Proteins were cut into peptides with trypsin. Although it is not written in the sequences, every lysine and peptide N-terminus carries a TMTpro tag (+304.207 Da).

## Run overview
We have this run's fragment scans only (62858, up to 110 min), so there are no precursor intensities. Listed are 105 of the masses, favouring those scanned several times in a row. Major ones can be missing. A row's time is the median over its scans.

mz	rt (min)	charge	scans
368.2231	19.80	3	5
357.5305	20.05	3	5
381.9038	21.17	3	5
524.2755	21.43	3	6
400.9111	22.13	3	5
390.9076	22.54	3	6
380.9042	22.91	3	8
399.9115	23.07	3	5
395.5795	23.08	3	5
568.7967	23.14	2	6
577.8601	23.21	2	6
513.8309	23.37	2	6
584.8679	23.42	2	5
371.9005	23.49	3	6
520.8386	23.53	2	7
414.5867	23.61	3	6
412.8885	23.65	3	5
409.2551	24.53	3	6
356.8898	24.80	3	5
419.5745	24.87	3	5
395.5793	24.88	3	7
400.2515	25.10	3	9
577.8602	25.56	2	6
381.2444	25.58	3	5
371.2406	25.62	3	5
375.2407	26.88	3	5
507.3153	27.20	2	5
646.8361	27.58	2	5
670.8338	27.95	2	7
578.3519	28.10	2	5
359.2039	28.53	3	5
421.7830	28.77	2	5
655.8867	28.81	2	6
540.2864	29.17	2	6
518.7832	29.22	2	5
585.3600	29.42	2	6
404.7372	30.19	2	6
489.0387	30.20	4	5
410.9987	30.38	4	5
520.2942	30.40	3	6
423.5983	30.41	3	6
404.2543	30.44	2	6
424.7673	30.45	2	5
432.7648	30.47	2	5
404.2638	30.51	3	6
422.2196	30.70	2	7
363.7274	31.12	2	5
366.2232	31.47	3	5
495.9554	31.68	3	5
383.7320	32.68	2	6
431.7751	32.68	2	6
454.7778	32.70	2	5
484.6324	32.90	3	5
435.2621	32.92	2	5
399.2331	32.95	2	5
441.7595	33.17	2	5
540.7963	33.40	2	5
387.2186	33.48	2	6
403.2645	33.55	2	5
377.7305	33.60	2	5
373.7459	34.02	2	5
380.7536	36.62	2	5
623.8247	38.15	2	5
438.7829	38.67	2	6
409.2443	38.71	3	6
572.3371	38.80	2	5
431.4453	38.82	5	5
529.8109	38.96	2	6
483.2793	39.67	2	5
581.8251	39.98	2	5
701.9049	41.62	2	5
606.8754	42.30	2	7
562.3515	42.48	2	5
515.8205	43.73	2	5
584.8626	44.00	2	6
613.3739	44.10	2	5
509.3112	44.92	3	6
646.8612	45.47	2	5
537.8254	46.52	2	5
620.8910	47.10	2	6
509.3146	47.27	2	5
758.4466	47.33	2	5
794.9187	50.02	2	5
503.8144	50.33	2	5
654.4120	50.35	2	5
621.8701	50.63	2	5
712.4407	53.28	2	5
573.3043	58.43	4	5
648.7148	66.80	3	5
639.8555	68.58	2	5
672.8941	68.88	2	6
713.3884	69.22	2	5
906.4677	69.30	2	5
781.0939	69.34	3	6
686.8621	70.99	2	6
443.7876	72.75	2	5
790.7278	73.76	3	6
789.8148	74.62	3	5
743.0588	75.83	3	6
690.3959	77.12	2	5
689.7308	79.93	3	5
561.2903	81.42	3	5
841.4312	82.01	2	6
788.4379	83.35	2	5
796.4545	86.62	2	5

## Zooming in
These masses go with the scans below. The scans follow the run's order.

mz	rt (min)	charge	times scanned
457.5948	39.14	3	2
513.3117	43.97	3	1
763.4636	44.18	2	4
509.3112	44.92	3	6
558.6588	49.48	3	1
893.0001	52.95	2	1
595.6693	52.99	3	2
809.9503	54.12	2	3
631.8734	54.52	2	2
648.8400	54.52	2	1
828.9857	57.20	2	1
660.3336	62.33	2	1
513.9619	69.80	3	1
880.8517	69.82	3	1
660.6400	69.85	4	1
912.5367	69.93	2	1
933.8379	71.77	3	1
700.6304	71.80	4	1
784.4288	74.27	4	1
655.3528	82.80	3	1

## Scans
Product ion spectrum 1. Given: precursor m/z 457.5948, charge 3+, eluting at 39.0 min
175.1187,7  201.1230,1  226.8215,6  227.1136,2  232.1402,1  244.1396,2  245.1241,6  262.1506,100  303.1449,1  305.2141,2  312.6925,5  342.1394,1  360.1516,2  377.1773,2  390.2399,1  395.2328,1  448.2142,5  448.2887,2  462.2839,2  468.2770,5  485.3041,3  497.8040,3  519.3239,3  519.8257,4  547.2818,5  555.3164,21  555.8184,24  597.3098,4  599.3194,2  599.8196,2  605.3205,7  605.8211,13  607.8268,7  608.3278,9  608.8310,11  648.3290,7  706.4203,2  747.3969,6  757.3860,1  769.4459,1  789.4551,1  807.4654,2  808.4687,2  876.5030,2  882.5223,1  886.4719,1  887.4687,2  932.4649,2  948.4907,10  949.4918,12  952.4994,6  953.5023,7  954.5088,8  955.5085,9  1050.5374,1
Explained peaks: 262.1506 y2, 555.8184 b7++ M+1, 555.3164 b7++, 175.1187 y1, 648.3290 y6, 245.1241 y2-NH3, 747.3969 y7, 547.2818 y5, 448.2142 y4, 312.6925 b2++, 468.2770 b1, 497.8040 b6++, 706.4203 b3-NH3, 305.2141 intact tag, 377.1773 y3, 462.2839 b5++, 808.4687 b4-NH3 M+1, 807.4654 b4-NH3, 244.1396 y2-H2O, 360.1516 y3-NH3, 201.1230 int VT, 886.4719 y8-NH3
Call: YRVTVADSR
P(correct): 0.99

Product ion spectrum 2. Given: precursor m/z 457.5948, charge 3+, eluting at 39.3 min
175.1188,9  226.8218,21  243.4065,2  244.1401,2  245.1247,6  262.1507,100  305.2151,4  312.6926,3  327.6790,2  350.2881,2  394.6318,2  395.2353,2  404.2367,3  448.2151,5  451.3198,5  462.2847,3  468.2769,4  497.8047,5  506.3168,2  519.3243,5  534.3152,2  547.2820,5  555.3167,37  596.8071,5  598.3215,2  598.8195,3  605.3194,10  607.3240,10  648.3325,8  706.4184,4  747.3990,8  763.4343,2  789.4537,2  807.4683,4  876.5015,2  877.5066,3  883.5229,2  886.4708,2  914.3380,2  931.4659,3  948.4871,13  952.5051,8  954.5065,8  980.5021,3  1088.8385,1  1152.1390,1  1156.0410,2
The same precursor as scan 1 and at about the same time. Shared peaks include scan 1's b6++, b7++, y1, y2, y4, y5, y6 and y7.
Explained peaks: 262.1507 y2, 555.3167 b7++, 175.1188 y1, 648.3325 y6, 747.3990 y7, 245.1247 y2-NH3, 497.8047 b6++, 448.2151 y4, 547.2820 y5, 807.4683 b4-NH3, 468.2769 b1, 305.2151 intact tag, 706.4184 b3-NH3, 462.2847 b5++, 312.6926 b2++, 404.2367 b4-NH3++, 244.1401 y2-H2O, 886.4708 y8-NH3
Call: YRVTVADSR
P(correct): 0.99

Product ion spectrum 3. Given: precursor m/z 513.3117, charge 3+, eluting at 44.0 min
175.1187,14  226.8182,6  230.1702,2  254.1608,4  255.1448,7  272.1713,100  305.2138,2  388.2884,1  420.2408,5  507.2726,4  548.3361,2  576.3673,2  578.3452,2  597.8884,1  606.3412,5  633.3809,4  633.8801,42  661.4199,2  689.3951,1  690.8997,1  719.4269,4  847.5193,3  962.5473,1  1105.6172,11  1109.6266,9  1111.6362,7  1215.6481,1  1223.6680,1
Explained peaks: 272.1713 y2, 633.8801 b6++, 175.1187 y1, 255.1448 y2-NH3, 606.3412 b3, 420.2408 b1, 507.2726 b2, 719.4269 b4, 254.1608 y2-H2O, 548.3361 int KD, 576.3673 b5++, 578.3452 a3, 305.2138 intact tag, 661.4199 int IKD
Call: DSVIKDPR
P(correct): 0.99

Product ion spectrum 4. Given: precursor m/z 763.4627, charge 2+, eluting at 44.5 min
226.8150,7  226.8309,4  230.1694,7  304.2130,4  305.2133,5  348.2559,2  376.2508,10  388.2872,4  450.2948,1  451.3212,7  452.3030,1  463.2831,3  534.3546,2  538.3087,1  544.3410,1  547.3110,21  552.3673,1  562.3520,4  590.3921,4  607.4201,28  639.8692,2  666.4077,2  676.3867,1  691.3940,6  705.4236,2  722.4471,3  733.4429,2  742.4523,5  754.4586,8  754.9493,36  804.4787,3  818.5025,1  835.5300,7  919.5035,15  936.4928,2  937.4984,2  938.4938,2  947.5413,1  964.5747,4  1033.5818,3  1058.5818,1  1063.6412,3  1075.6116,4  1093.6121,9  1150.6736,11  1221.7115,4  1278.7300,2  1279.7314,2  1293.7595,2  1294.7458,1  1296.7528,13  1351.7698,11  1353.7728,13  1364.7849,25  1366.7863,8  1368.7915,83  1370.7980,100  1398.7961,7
Explained peaks: 754.9493 precursor-NH3++, 607.4201 y2, 919.5035 b6, 1150.6736 y7, 376.2508 b1, 754.4586 precursor-H2O++, 451.3212 y1, 835.5300 y4, 691.3940 b4, 305.2133 intact tag, 562.3520 b3, 590.3921 y2-NH3, 964.5747 y5, 1075.6116 b7, 463.2831 b2, 1063.6412 y6, 804.4787 b5, 722.4471 y3, 705.4236 y3-NH3, 348.2559 a1, 534.3546 a3, 538.3087 b7++, 818.5025 y4-NH3, 544.3410 b3-H2O, 947.5413 y5-NH3, 1058.5818 b7-NH3
Call: ASVEIDRK
P(correct): 0.99

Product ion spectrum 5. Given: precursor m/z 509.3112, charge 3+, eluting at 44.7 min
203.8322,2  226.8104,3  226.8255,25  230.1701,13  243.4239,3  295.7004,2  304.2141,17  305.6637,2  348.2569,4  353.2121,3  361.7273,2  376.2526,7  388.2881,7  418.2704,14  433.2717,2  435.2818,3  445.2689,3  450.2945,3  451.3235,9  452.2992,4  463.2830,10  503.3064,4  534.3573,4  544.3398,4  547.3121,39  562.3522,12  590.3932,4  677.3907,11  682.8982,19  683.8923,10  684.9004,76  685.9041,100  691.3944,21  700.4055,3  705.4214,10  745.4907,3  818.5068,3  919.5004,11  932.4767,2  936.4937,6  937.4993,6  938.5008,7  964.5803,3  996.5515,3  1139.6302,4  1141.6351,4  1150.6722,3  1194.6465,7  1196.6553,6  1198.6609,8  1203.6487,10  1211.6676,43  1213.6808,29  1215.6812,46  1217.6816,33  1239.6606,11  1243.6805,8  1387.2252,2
Same neutral mass as scan 4, at another charge and at about the same time. The peaks in common include scan 4's b1, b2, b3, b4, b6, y1, y5 and y7.
Explained peaks: 691.3944 b4, 304.2141 y2++, 418.2704 y4++, 562.3522 b3, 919.5004 b6, 463.2830 b2, 705.4214 y3-NH3, 451.3235 y1, 376.2526 b1, 348.2569 a1, 534.3573 a3, 544.3398 b3-H2O, 590.3932 y2-NH3, 503.3064 precursor-H2O+++, 818.5068 y4-NH3, 964.5803 y5, 1150.6722 y7, 353.2121 y3-NH3++, 445.2689 b2-H2O, 361.7273 y3++, 295.7004 y2-NH3++
Call: ASVEIDRK
P(correct): 0.99

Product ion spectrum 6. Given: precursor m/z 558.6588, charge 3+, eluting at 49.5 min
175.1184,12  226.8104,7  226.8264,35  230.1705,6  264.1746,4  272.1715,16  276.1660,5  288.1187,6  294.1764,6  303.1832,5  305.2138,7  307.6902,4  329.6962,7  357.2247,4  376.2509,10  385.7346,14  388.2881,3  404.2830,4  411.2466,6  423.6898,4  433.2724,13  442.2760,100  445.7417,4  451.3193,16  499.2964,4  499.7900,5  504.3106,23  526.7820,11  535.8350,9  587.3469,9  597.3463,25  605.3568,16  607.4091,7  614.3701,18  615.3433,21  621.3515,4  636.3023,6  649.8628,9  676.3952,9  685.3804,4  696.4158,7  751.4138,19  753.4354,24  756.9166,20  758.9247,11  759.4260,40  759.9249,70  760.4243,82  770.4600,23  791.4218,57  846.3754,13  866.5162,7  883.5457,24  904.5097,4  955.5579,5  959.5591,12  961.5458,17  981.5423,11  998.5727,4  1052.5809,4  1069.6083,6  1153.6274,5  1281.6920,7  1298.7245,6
Explained peaks: 442.2760 y8++, 791.4218 b6, 597.3463 y5-NH3, 753.4354 y7-NH3, 883.5457 y8, 504.3106 b3, 770.4600 y7, 614.3701 y5, 605.3568 b4, 272.1715 y2, 385.7346 y7++, 433.2724 b2, 175.1184 y1, 981.5423 y9-NH3, 376.2509 b1, 676.3952 b5, 587.3469 b4-H2O, 649.8628 y13++, 866.5162 y8-NH3, 1281.6920 y13-NH3, 305.2138 intact tag, 696.4158 y6-NH3, 411.2466 y3-NH3, 1298.7245 y13, 1069.6083 y10, 288.1187 int TAD, 1153.6274 y11-NH3, 499.7900 y9++, 1052.5809 y10-NH3, 357.2247 y6++, 621.3515 y12++, 904.5097 b7, 307.6902 y5++, 264.1746 y4++, 998.5727 y9
Call: AGATADLGVSVRPR
P(correct): 0.99

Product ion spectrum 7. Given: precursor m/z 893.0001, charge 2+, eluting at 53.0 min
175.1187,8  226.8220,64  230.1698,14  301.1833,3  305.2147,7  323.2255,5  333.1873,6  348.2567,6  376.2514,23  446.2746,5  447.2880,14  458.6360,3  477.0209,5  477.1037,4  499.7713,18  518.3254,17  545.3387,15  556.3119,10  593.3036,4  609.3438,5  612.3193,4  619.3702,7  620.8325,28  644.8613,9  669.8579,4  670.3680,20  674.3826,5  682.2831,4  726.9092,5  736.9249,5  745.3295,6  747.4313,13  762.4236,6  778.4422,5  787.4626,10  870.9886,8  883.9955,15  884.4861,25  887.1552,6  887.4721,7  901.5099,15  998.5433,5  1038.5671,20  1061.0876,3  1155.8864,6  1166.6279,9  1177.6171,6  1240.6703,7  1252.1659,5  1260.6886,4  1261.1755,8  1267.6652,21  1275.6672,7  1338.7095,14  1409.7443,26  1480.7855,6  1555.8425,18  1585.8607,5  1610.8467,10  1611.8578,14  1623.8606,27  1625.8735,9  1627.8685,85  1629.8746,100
Explained peaks: 620.8325 b9++, 1409.7443 y13, 884.4861 b6, 376.2514 b1, 1267.6652 y11, 1038.5671 y9, 670.3680 b10++, 499.7713 b7++, 518.3254 b3, 545.3387 y5, 883.9955 precursor-H2O++, 901.5099 y8, 1338.7095 y12, 447.2880 b2, 747.4313 b5, 556.3119 b8++, 787.4626 y7, 1166.6279 y10, 175.1187 y1, 1240.6703 b9, 305.2147 intact tag, 619.3702 b4, 762.4236 b12++, 348.2567 a1, 333.1873 y3, 446.2746 y4, 674.3826 y6, 726.9092 b11++, 669.8579 y12++, 612.3193 b9-NH3++
Call: AAATQHNLEVLASR
P(correct): 0.99

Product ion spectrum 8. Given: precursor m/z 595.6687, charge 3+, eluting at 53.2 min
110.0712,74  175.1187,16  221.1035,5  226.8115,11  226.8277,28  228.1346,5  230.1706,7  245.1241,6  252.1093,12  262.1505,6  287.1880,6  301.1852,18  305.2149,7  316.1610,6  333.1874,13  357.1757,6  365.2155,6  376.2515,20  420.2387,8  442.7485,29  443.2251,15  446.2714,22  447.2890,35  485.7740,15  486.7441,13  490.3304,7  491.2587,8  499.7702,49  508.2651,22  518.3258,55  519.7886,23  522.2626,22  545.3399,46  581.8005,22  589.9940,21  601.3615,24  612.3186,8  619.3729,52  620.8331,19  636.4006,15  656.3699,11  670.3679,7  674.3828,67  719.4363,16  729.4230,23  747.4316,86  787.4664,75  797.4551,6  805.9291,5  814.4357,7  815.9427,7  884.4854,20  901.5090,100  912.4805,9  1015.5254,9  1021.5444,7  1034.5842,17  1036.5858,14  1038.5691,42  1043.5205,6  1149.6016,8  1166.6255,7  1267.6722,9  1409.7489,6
Same neutral mass as scan 7, at another charge and at about the same time. Recurring here: that scan's y5, y6, y7, y8, y9, y10, y11 and y13.
Explained peaks: 901.5090 y8, 747.4316 b5, 787.4664 y7, 110.0712 imm(H), 674.3828 y6, 518.3258 b3, 619.3729 b4, 499.7702 b7++, 545.3399 y5, 1038.5691 y9, 447.2890 b2, 442.7485 b6++, 601.3615 b4-H2O, 519.7886 y9++, 729.4230 b5-H2O, 446.2714 y4, 589.9940 precursor-NH3+++, 376.2515 b1, 884.4854 b6, 620.8331 b9++, 719.4363 a5, 175.1187 y1, 333.1874 y3, 252.1093 int HN, 656.3699 y6-H2O, 1267.6722 y11, 491.2587 b7-NH3++, 1149.6016 y10-NH3, 612.3186 b9-NH3++, 1166.6255 y10, 490.3304 a3, 1021.5444 y9-NH3, 305.2149 intact tag, 670.3679 b10++, 1409.7489 y13, 262.1505 y2, 316.1610 y3-NH3, 245.1241 y2-NH3, 357.1757 int NLE, 228.1346 int NL
Call: AAATQHNLEVLASR
P(correct): 0.99

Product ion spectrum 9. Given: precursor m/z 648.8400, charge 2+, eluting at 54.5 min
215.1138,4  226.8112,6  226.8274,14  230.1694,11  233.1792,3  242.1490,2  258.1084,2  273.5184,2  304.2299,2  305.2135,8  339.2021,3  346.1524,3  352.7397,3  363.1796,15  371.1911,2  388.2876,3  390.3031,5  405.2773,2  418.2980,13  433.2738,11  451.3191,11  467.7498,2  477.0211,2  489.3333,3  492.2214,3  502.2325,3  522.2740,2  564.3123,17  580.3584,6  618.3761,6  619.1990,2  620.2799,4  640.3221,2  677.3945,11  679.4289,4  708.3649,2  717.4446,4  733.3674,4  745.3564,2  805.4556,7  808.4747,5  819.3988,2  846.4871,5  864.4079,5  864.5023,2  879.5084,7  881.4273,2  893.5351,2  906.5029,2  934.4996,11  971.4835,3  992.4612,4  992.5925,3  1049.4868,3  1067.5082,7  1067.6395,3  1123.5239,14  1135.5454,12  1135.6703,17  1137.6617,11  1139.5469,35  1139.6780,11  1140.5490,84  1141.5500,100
Explained peaks: 564.3123 b2, 363.1796 y3, 934.4996 b5, 677.3945 b3, 433.2738 b1, 305.2135 intact tag, 805.4556 b4, 864.4079 y7, 620.2799 y5, 733.3674 y6, 215.1138 y2-NH3, 492.2214 y4, 346.1524 y3-NH3, 405.2773 a1, 906.5029 a5, 640.3221 precursor-NH3++
Call: QMLQEMGR
P(correct): 0.99

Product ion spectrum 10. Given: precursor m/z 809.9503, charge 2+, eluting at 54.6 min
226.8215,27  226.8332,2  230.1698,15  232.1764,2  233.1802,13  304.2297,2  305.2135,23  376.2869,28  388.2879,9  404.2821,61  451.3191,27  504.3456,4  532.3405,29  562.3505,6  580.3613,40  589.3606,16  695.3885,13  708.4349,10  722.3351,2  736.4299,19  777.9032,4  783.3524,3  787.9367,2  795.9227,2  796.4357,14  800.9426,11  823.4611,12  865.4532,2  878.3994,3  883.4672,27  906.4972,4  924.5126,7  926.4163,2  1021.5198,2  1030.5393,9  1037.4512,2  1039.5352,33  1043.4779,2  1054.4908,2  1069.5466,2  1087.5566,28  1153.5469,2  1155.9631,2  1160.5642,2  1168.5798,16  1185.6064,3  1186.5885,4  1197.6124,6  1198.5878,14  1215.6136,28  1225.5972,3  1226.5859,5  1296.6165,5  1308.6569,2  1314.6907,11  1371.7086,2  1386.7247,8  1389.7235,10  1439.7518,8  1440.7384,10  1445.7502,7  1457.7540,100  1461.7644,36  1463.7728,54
Explained peaks: 404.2821 b1, 580.3613 y2, 1039.5352 b7, 532.3405 b2, 376.2869 a1, 1087.5566 y7, 1215.6136 y8, 451.3191 y1, 883.4672 y5, 305.2135 intact tag, 736.4299 b4, 1168.5798 b8, 589.3606 b3, 1198.5878 y8-NH3, 796.4357 y4, 695.3885 y3, 823.4611 b5, 800.9426 precursor-H2O++, 708.4349 a4, 1030.5393 y6, 924.5126 b6, 1197.6124 y8-H2O, 562.3505 y2-H2O, 504.3456 a2, 906.4972 b6-H2O, 1021.5198 b7-H2O, 1069.5466 y7-H2O, 865.4532 y5-H2O
Call: VQGFSTDEK
P(correct): 0.99

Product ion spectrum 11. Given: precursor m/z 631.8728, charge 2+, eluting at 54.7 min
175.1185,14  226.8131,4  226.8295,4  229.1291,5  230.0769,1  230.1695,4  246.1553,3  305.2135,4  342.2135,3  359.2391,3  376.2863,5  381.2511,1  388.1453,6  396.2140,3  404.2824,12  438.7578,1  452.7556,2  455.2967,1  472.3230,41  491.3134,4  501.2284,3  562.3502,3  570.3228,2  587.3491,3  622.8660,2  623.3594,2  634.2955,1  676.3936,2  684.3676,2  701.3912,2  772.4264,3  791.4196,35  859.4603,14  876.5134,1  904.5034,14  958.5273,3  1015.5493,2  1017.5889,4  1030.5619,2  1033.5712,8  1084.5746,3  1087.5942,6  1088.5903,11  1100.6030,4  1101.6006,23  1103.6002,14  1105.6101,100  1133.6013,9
Explained peaks: 472.3230 y4, 791.4196 b5, 904.5034 b6, 175.1185 y1, 859.4603 y8, 404.2824 b1, 388.1453 int SAND, 376.2863 a1, 229.1291 y2-NH3, 305.2135 intact tag, 1017.5889 b7, 491.3134 b2, 562.3502 b3, 359.2391 y3, 246.1553 y2, 587.3491 y5, 772.4264 y7, 342.2135 y3-NH3, 676.3936 b4, 622.8660 precursor-H2O++, 701.3912 y6, 570.3228 y5-NH3, 684.3676 y6-NH3, 623.3594 precursor-NH3++, 230.0769 int ND, 876.5134 a6, 455.2967 y4-NH3
Call: VSANDIIAR
P(correct): 0.99

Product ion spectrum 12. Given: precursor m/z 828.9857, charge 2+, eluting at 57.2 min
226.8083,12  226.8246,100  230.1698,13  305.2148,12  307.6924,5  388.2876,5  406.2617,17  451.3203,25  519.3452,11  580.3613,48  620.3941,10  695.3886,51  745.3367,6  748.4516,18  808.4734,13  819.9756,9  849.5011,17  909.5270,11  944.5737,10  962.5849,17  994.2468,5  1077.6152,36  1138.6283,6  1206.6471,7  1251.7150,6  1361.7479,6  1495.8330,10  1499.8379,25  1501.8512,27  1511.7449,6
Explained peaks: 695.3886 y3, 580.3613 y2, 1077.6152 b7, 451.3203 y1, 748.4516 b4, 406.2617 b1, 849.5011 b5, 962.5849 b6, 808.4734 y4, 305.2148 intact tag, 909.5270 y5, 519.3452 b2, 944.5737 b6-H2O, 620.3941 b3, 819.9756 precursor-H2O++, 1206.6471 b8, 1251.7150 y8, 1138.6283 y7
Call: TLTQTLN[Deamidated]EK
P(correct): 0.99

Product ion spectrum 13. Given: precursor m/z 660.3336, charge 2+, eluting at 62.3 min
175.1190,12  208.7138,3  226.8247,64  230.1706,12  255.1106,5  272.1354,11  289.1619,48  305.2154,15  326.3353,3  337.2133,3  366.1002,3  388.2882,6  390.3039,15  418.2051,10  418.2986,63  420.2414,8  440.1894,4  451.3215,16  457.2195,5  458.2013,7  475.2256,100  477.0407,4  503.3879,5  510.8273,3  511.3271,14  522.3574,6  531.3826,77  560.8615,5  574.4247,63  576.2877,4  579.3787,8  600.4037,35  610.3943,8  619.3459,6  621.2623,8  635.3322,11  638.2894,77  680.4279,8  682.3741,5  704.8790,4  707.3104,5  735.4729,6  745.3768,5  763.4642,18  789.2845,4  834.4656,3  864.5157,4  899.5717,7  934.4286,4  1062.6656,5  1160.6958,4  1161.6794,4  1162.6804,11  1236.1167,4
Explained peaks: -
Call: unassigned

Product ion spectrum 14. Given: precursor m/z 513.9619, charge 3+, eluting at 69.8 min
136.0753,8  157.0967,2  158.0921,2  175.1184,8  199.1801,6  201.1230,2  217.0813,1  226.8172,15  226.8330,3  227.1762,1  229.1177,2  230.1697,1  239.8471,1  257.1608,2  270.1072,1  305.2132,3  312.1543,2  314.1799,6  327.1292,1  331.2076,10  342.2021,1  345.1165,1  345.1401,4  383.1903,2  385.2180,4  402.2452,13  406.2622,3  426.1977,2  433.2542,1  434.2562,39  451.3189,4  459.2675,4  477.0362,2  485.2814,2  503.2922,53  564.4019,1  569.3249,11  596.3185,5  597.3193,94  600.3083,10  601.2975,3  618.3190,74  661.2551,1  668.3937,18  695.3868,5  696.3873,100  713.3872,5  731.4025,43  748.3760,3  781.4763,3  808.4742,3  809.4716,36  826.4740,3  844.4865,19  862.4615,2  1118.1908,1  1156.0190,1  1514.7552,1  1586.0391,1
Explained peaks: 696.3873 b3, 597.3193 b2, 618.3190 y6, 503.2922 y5, 731.4025 y7, 434.2562 b1, 809.4716 b4, 844.4865 y8, 668.3937 a3, 402.2452 y4, 569.3249 a2, 600.3083 y6-H2O, 331.2076 y3, 175.1184 y1, 136.0753 imm(Y), 314.1799 y3-NH3, 199.1801 int LI-CO, 713.3872 y7-H2O, 345.1401 int DTAG, 385.2180 y4-NH3, 406.2622 a1, 601.2975 y6-NH3, 305.2132 intact tag, 826.4740 y8-H2O, 781.4763 a4, 157.0967 int GV, 229.1177 int ID, 201.1230 int ID-CO, 158.0921 y1-NH3, 257.1608 y2-NH3, 485.2814 y5-H2O, 217.0813 int DT, 342.2021 int LID, 227.1762 int LI
Call: EYVLIDTAGVR
P(correct): 0.99

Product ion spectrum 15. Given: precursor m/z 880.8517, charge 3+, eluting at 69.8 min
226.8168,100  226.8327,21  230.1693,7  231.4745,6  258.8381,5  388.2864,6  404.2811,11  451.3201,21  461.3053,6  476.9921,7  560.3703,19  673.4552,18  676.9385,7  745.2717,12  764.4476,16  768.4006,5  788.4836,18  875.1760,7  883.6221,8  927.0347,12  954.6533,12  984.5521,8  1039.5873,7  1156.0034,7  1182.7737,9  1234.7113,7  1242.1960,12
Explained peaks: 451.3201 y1, 560.3703 b3, 673.4552 b4, 788.4836 b5, 954.6533 y3, 927.0347 y12++, 404.2811 b1, 1182.7737 y5, 883.6221 y2, 984.5521 y13++, 875.1760 precursor-NH3+++, 676.9385 y7++, 461.3053 b2
Call: VGVIN[Deamidated]GAEQDVAEVAKK
P(correct): 0.90

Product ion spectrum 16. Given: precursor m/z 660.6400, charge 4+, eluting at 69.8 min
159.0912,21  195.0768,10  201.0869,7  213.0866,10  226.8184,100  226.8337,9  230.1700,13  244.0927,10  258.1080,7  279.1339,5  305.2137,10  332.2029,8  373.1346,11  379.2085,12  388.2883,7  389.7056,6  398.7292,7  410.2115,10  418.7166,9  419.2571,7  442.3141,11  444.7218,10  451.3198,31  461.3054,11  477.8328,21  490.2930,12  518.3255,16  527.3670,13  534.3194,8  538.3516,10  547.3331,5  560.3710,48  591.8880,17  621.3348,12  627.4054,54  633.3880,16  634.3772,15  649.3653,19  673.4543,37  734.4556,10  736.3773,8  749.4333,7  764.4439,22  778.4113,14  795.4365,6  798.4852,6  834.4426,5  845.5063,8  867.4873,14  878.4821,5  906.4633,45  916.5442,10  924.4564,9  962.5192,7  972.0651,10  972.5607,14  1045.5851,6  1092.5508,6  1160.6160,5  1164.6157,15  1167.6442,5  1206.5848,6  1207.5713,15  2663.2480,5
Compared with scan 15, this peptide measures about 1.00 Da lighter. The peaks in common include that scan's b2, b3, b4 and y1.
Explained peaks: 627.4054 y6++, 560.3710 b3, 673.4543 b4, 451.3198 y1, 477.8328 y3++, 591.8880 y5++, 527.3670 y4++, 373.1346 int EQD, 442.3141 y2++, 461.3054 b2, 305.2137 intact tag, 734.4556 y8++, 258.1080 int GAE, 798.4852 y9++
Call: VGVINGAEQDVAEVAKK
P(correct): 0.90

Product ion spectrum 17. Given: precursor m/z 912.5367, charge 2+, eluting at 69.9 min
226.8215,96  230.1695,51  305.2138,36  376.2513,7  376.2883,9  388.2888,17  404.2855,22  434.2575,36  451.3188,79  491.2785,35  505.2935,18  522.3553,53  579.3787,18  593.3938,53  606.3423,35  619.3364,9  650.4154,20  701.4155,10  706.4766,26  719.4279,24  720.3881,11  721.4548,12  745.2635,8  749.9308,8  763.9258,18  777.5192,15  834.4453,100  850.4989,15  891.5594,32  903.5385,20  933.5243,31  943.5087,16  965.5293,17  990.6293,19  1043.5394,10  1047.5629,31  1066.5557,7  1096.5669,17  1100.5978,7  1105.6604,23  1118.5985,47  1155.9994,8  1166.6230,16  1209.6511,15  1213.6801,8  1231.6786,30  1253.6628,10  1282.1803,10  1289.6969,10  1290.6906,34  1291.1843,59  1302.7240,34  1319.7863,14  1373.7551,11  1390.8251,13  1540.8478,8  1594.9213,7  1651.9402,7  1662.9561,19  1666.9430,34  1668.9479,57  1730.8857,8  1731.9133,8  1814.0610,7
Explained peaks: 834.4453 b5, 451.3188 y1, 593.3938 y3, 522.3553 y2, 1118.5985 b8, 305.2138 intact tag, 434.2575 b1, 606.3423 b3, 1302.7240 b10, 891.5594 y6, 933.5243 b6, 1047.5629 b7, 1231.6786 b9, 706.4766 y4, 719.4279 b4, 1105.6604 y8, 903.5385 precursor-H2O++, 990.6293 y7, 505.2935 b2, 777.5192 y5, 1319.7863 y10, 1390.8251 y11, 1373.7551 b11, 701.4155 b4-H2O, 1213.6801 b9-H2O, 1100.5978 b8-H2O
Call: EATIDVNALAAK
P(correct): 0.99

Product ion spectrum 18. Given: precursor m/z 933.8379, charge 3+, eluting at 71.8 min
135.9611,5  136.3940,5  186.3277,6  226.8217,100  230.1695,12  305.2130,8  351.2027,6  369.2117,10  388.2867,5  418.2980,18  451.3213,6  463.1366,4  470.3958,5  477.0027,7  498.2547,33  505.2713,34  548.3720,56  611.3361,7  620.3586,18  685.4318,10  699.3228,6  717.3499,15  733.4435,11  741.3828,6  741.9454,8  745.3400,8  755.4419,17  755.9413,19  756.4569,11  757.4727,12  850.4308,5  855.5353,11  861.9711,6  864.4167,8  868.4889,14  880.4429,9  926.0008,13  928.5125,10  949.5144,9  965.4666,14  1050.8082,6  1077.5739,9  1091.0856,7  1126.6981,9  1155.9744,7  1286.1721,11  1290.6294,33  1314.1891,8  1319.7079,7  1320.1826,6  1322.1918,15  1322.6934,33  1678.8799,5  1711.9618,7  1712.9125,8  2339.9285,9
Explained peaks: 505.2713 y4, 1290.6294 y11, 755.9413 b8++ M+1, 620.3586 b3, 418.2980 b1, 755.4419 b8++, 717.3499 y6, 868.4889 b10++, 965.4666 y8, 926.0008 y13++, 733.4435 b4, 949.5144 b6, 1077.5739 b7, 305.2130 intact tag, 864.4167 y7, 861.9711 y12++
Call: ISDLTDQKPEVTFPDTQTR
P(correct): 0.99

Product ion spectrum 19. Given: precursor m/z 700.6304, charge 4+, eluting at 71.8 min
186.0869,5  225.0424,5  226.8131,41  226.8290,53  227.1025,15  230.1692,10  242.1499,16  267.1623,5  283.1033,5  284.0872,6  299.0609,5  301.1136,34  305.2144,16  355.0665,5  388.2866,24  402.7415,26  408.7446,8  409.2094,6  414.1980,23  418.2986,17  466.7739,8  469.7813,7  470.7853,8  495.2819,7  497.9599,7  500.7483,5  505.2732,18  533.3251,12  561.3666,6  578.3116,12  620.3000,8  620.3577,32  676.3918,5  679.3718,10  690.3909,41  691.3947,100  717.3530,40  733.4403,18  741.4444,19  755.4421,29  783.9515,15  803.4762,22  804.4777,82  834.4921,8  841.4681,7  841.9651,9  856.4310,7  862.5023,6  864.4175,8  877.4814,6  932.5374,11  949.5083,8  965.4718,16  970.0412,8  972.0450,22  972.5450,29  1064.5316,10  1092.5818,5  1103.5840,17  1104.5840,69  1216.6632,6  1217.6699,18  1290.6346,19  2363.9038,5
Same neutral mass as scan 18, at another charge and at about the same time. Recurring here: that scan's b4, b6, b8++, y4, y6, y7, y8 and y11.
Explained peaks: 717.3530 y6, 620.3577 b3, 755.4421 b8++, 1290.6346 y11, 733.4403 b4, 505.2732 y4, 418.2986 b1, 965.4718 y8, 305.2144 intact tag, 1064.5316 y9, 949.5083 b6, 620.3000 y5, 834.4921 b5, 864.4175 y7, 676.3918 int DQK
Call: ISDLTDQKPEVTFPDTQTR
P(correct): 0.98

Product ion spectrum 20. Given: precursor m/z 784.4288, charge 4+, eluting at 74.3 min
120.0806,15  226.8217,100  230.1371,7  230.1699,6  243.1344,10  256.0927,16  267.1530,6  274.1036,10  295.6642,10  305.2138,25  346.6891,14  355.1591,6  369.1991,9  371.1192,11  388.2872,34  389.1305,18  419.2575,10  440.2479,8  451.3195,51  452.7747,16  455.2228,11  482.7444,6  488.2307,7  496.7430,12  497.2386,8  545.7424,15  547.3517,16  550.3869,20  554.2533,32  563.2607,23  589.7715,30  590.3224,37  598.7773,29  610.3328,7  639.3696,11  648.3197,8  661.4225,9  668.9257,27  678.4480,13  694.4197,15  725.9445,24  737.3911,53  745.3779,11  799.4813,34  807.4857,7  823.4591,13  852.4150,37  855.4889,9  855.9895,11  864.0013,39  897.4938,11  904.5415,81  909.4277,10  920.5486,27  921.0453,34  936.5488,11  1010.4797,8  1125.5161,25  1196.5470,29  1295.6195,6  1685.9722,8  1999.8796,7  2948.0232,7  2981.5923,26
Explained peaks: 904.5415 y5, 737.3911 b4, 451.3195 y1, 864.0013 y9++, 852.4150 b5, 590.3224 b3, 799.4813 y8++, 921.0453 y10++ M+1, 1196.5470 b9, 668.9257 y6++, 920.5486 y10++, 1125.5161 b8, 305.2138 intact tag, 725.9445 y7++, 550.3869 y2, 389.1305 int DGTD, 452.7747 y5++, 256.0927 int DGT-H2O, 547.3517 int NK, 694.4197 int FNK, 120.0806 imm(F), 678.4480 y3, 823.4591 int EFNK, 855.9895 y9-NH3++ M+1, 274.1036 int DGT, 419.2575 b1, 909.4277 b6, 243.1344 int LE, 855.4889 y9-NH3++, 661.4225 y3-NH3, 1010.4797 b7, 807.4857 y4, 355.1591 int PEQ, 1295.6195 b10
Call: NNGFDGTDAVLEFNKPEQVK
P(correct): 0.99

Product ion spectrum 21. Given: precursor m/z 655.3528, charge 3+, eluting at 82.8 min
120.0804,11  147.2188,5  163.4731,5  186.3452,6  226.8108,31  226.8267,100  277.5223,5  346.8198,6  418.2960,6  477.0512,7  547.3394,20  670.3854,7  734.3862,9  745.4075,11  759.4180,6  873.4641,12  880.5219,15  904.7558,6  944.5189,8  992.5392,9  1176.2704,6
Explained peaks: 547.3394 b2, 880.5219 y8-CH4SO, 873.4641 b5, 120.0804 imm(F), 734.3862 y6, 944.5189 y8, 670.3854 y6-CH4SO, 759.4180 b4, 418.2960 b1
Call: IEPDNFPIVIEM[Oxidation]AR
P(correct): 0.90

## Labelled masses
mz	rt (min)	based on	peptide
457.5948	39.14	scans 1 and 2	YRVTVADSR
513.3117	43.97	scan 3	DSVIKDPR
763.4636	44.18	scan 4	ASVEIDRK
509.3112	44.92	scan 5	ASVEIDRK
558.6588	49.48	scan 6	AGATADLGVSVRPR
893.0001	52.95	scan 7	AAATQHNLEVLASR
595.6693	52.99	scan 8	AAATQHNLEVLASR
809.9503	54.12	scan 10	VQGFSTDEK
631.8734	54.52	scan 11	VSANDIIAR
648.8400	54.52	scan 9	QMLQEMGR
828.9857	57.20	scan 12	TLTQTLN[Deamidated]EK
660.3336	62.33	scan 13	no label
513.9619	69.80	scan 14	EYVLIDTAGVR
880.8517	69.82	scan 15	VGVIN[Deamidated]GAEQDVAEVAKK
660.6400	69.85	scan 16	VGVINGAEQDVAEVAKK
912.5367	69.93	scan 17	EATIDVNALAAK
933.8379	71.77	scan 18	ISDLTDQKPEVTFPDTQTR
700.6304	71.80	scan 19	ISDLTDQKPEVTFPDTQTR
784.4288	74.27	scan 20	NNGFDGTDAVLEFNKPEQVK
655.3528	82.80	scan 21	IEPDNFPIVIEM[Oxidation]AR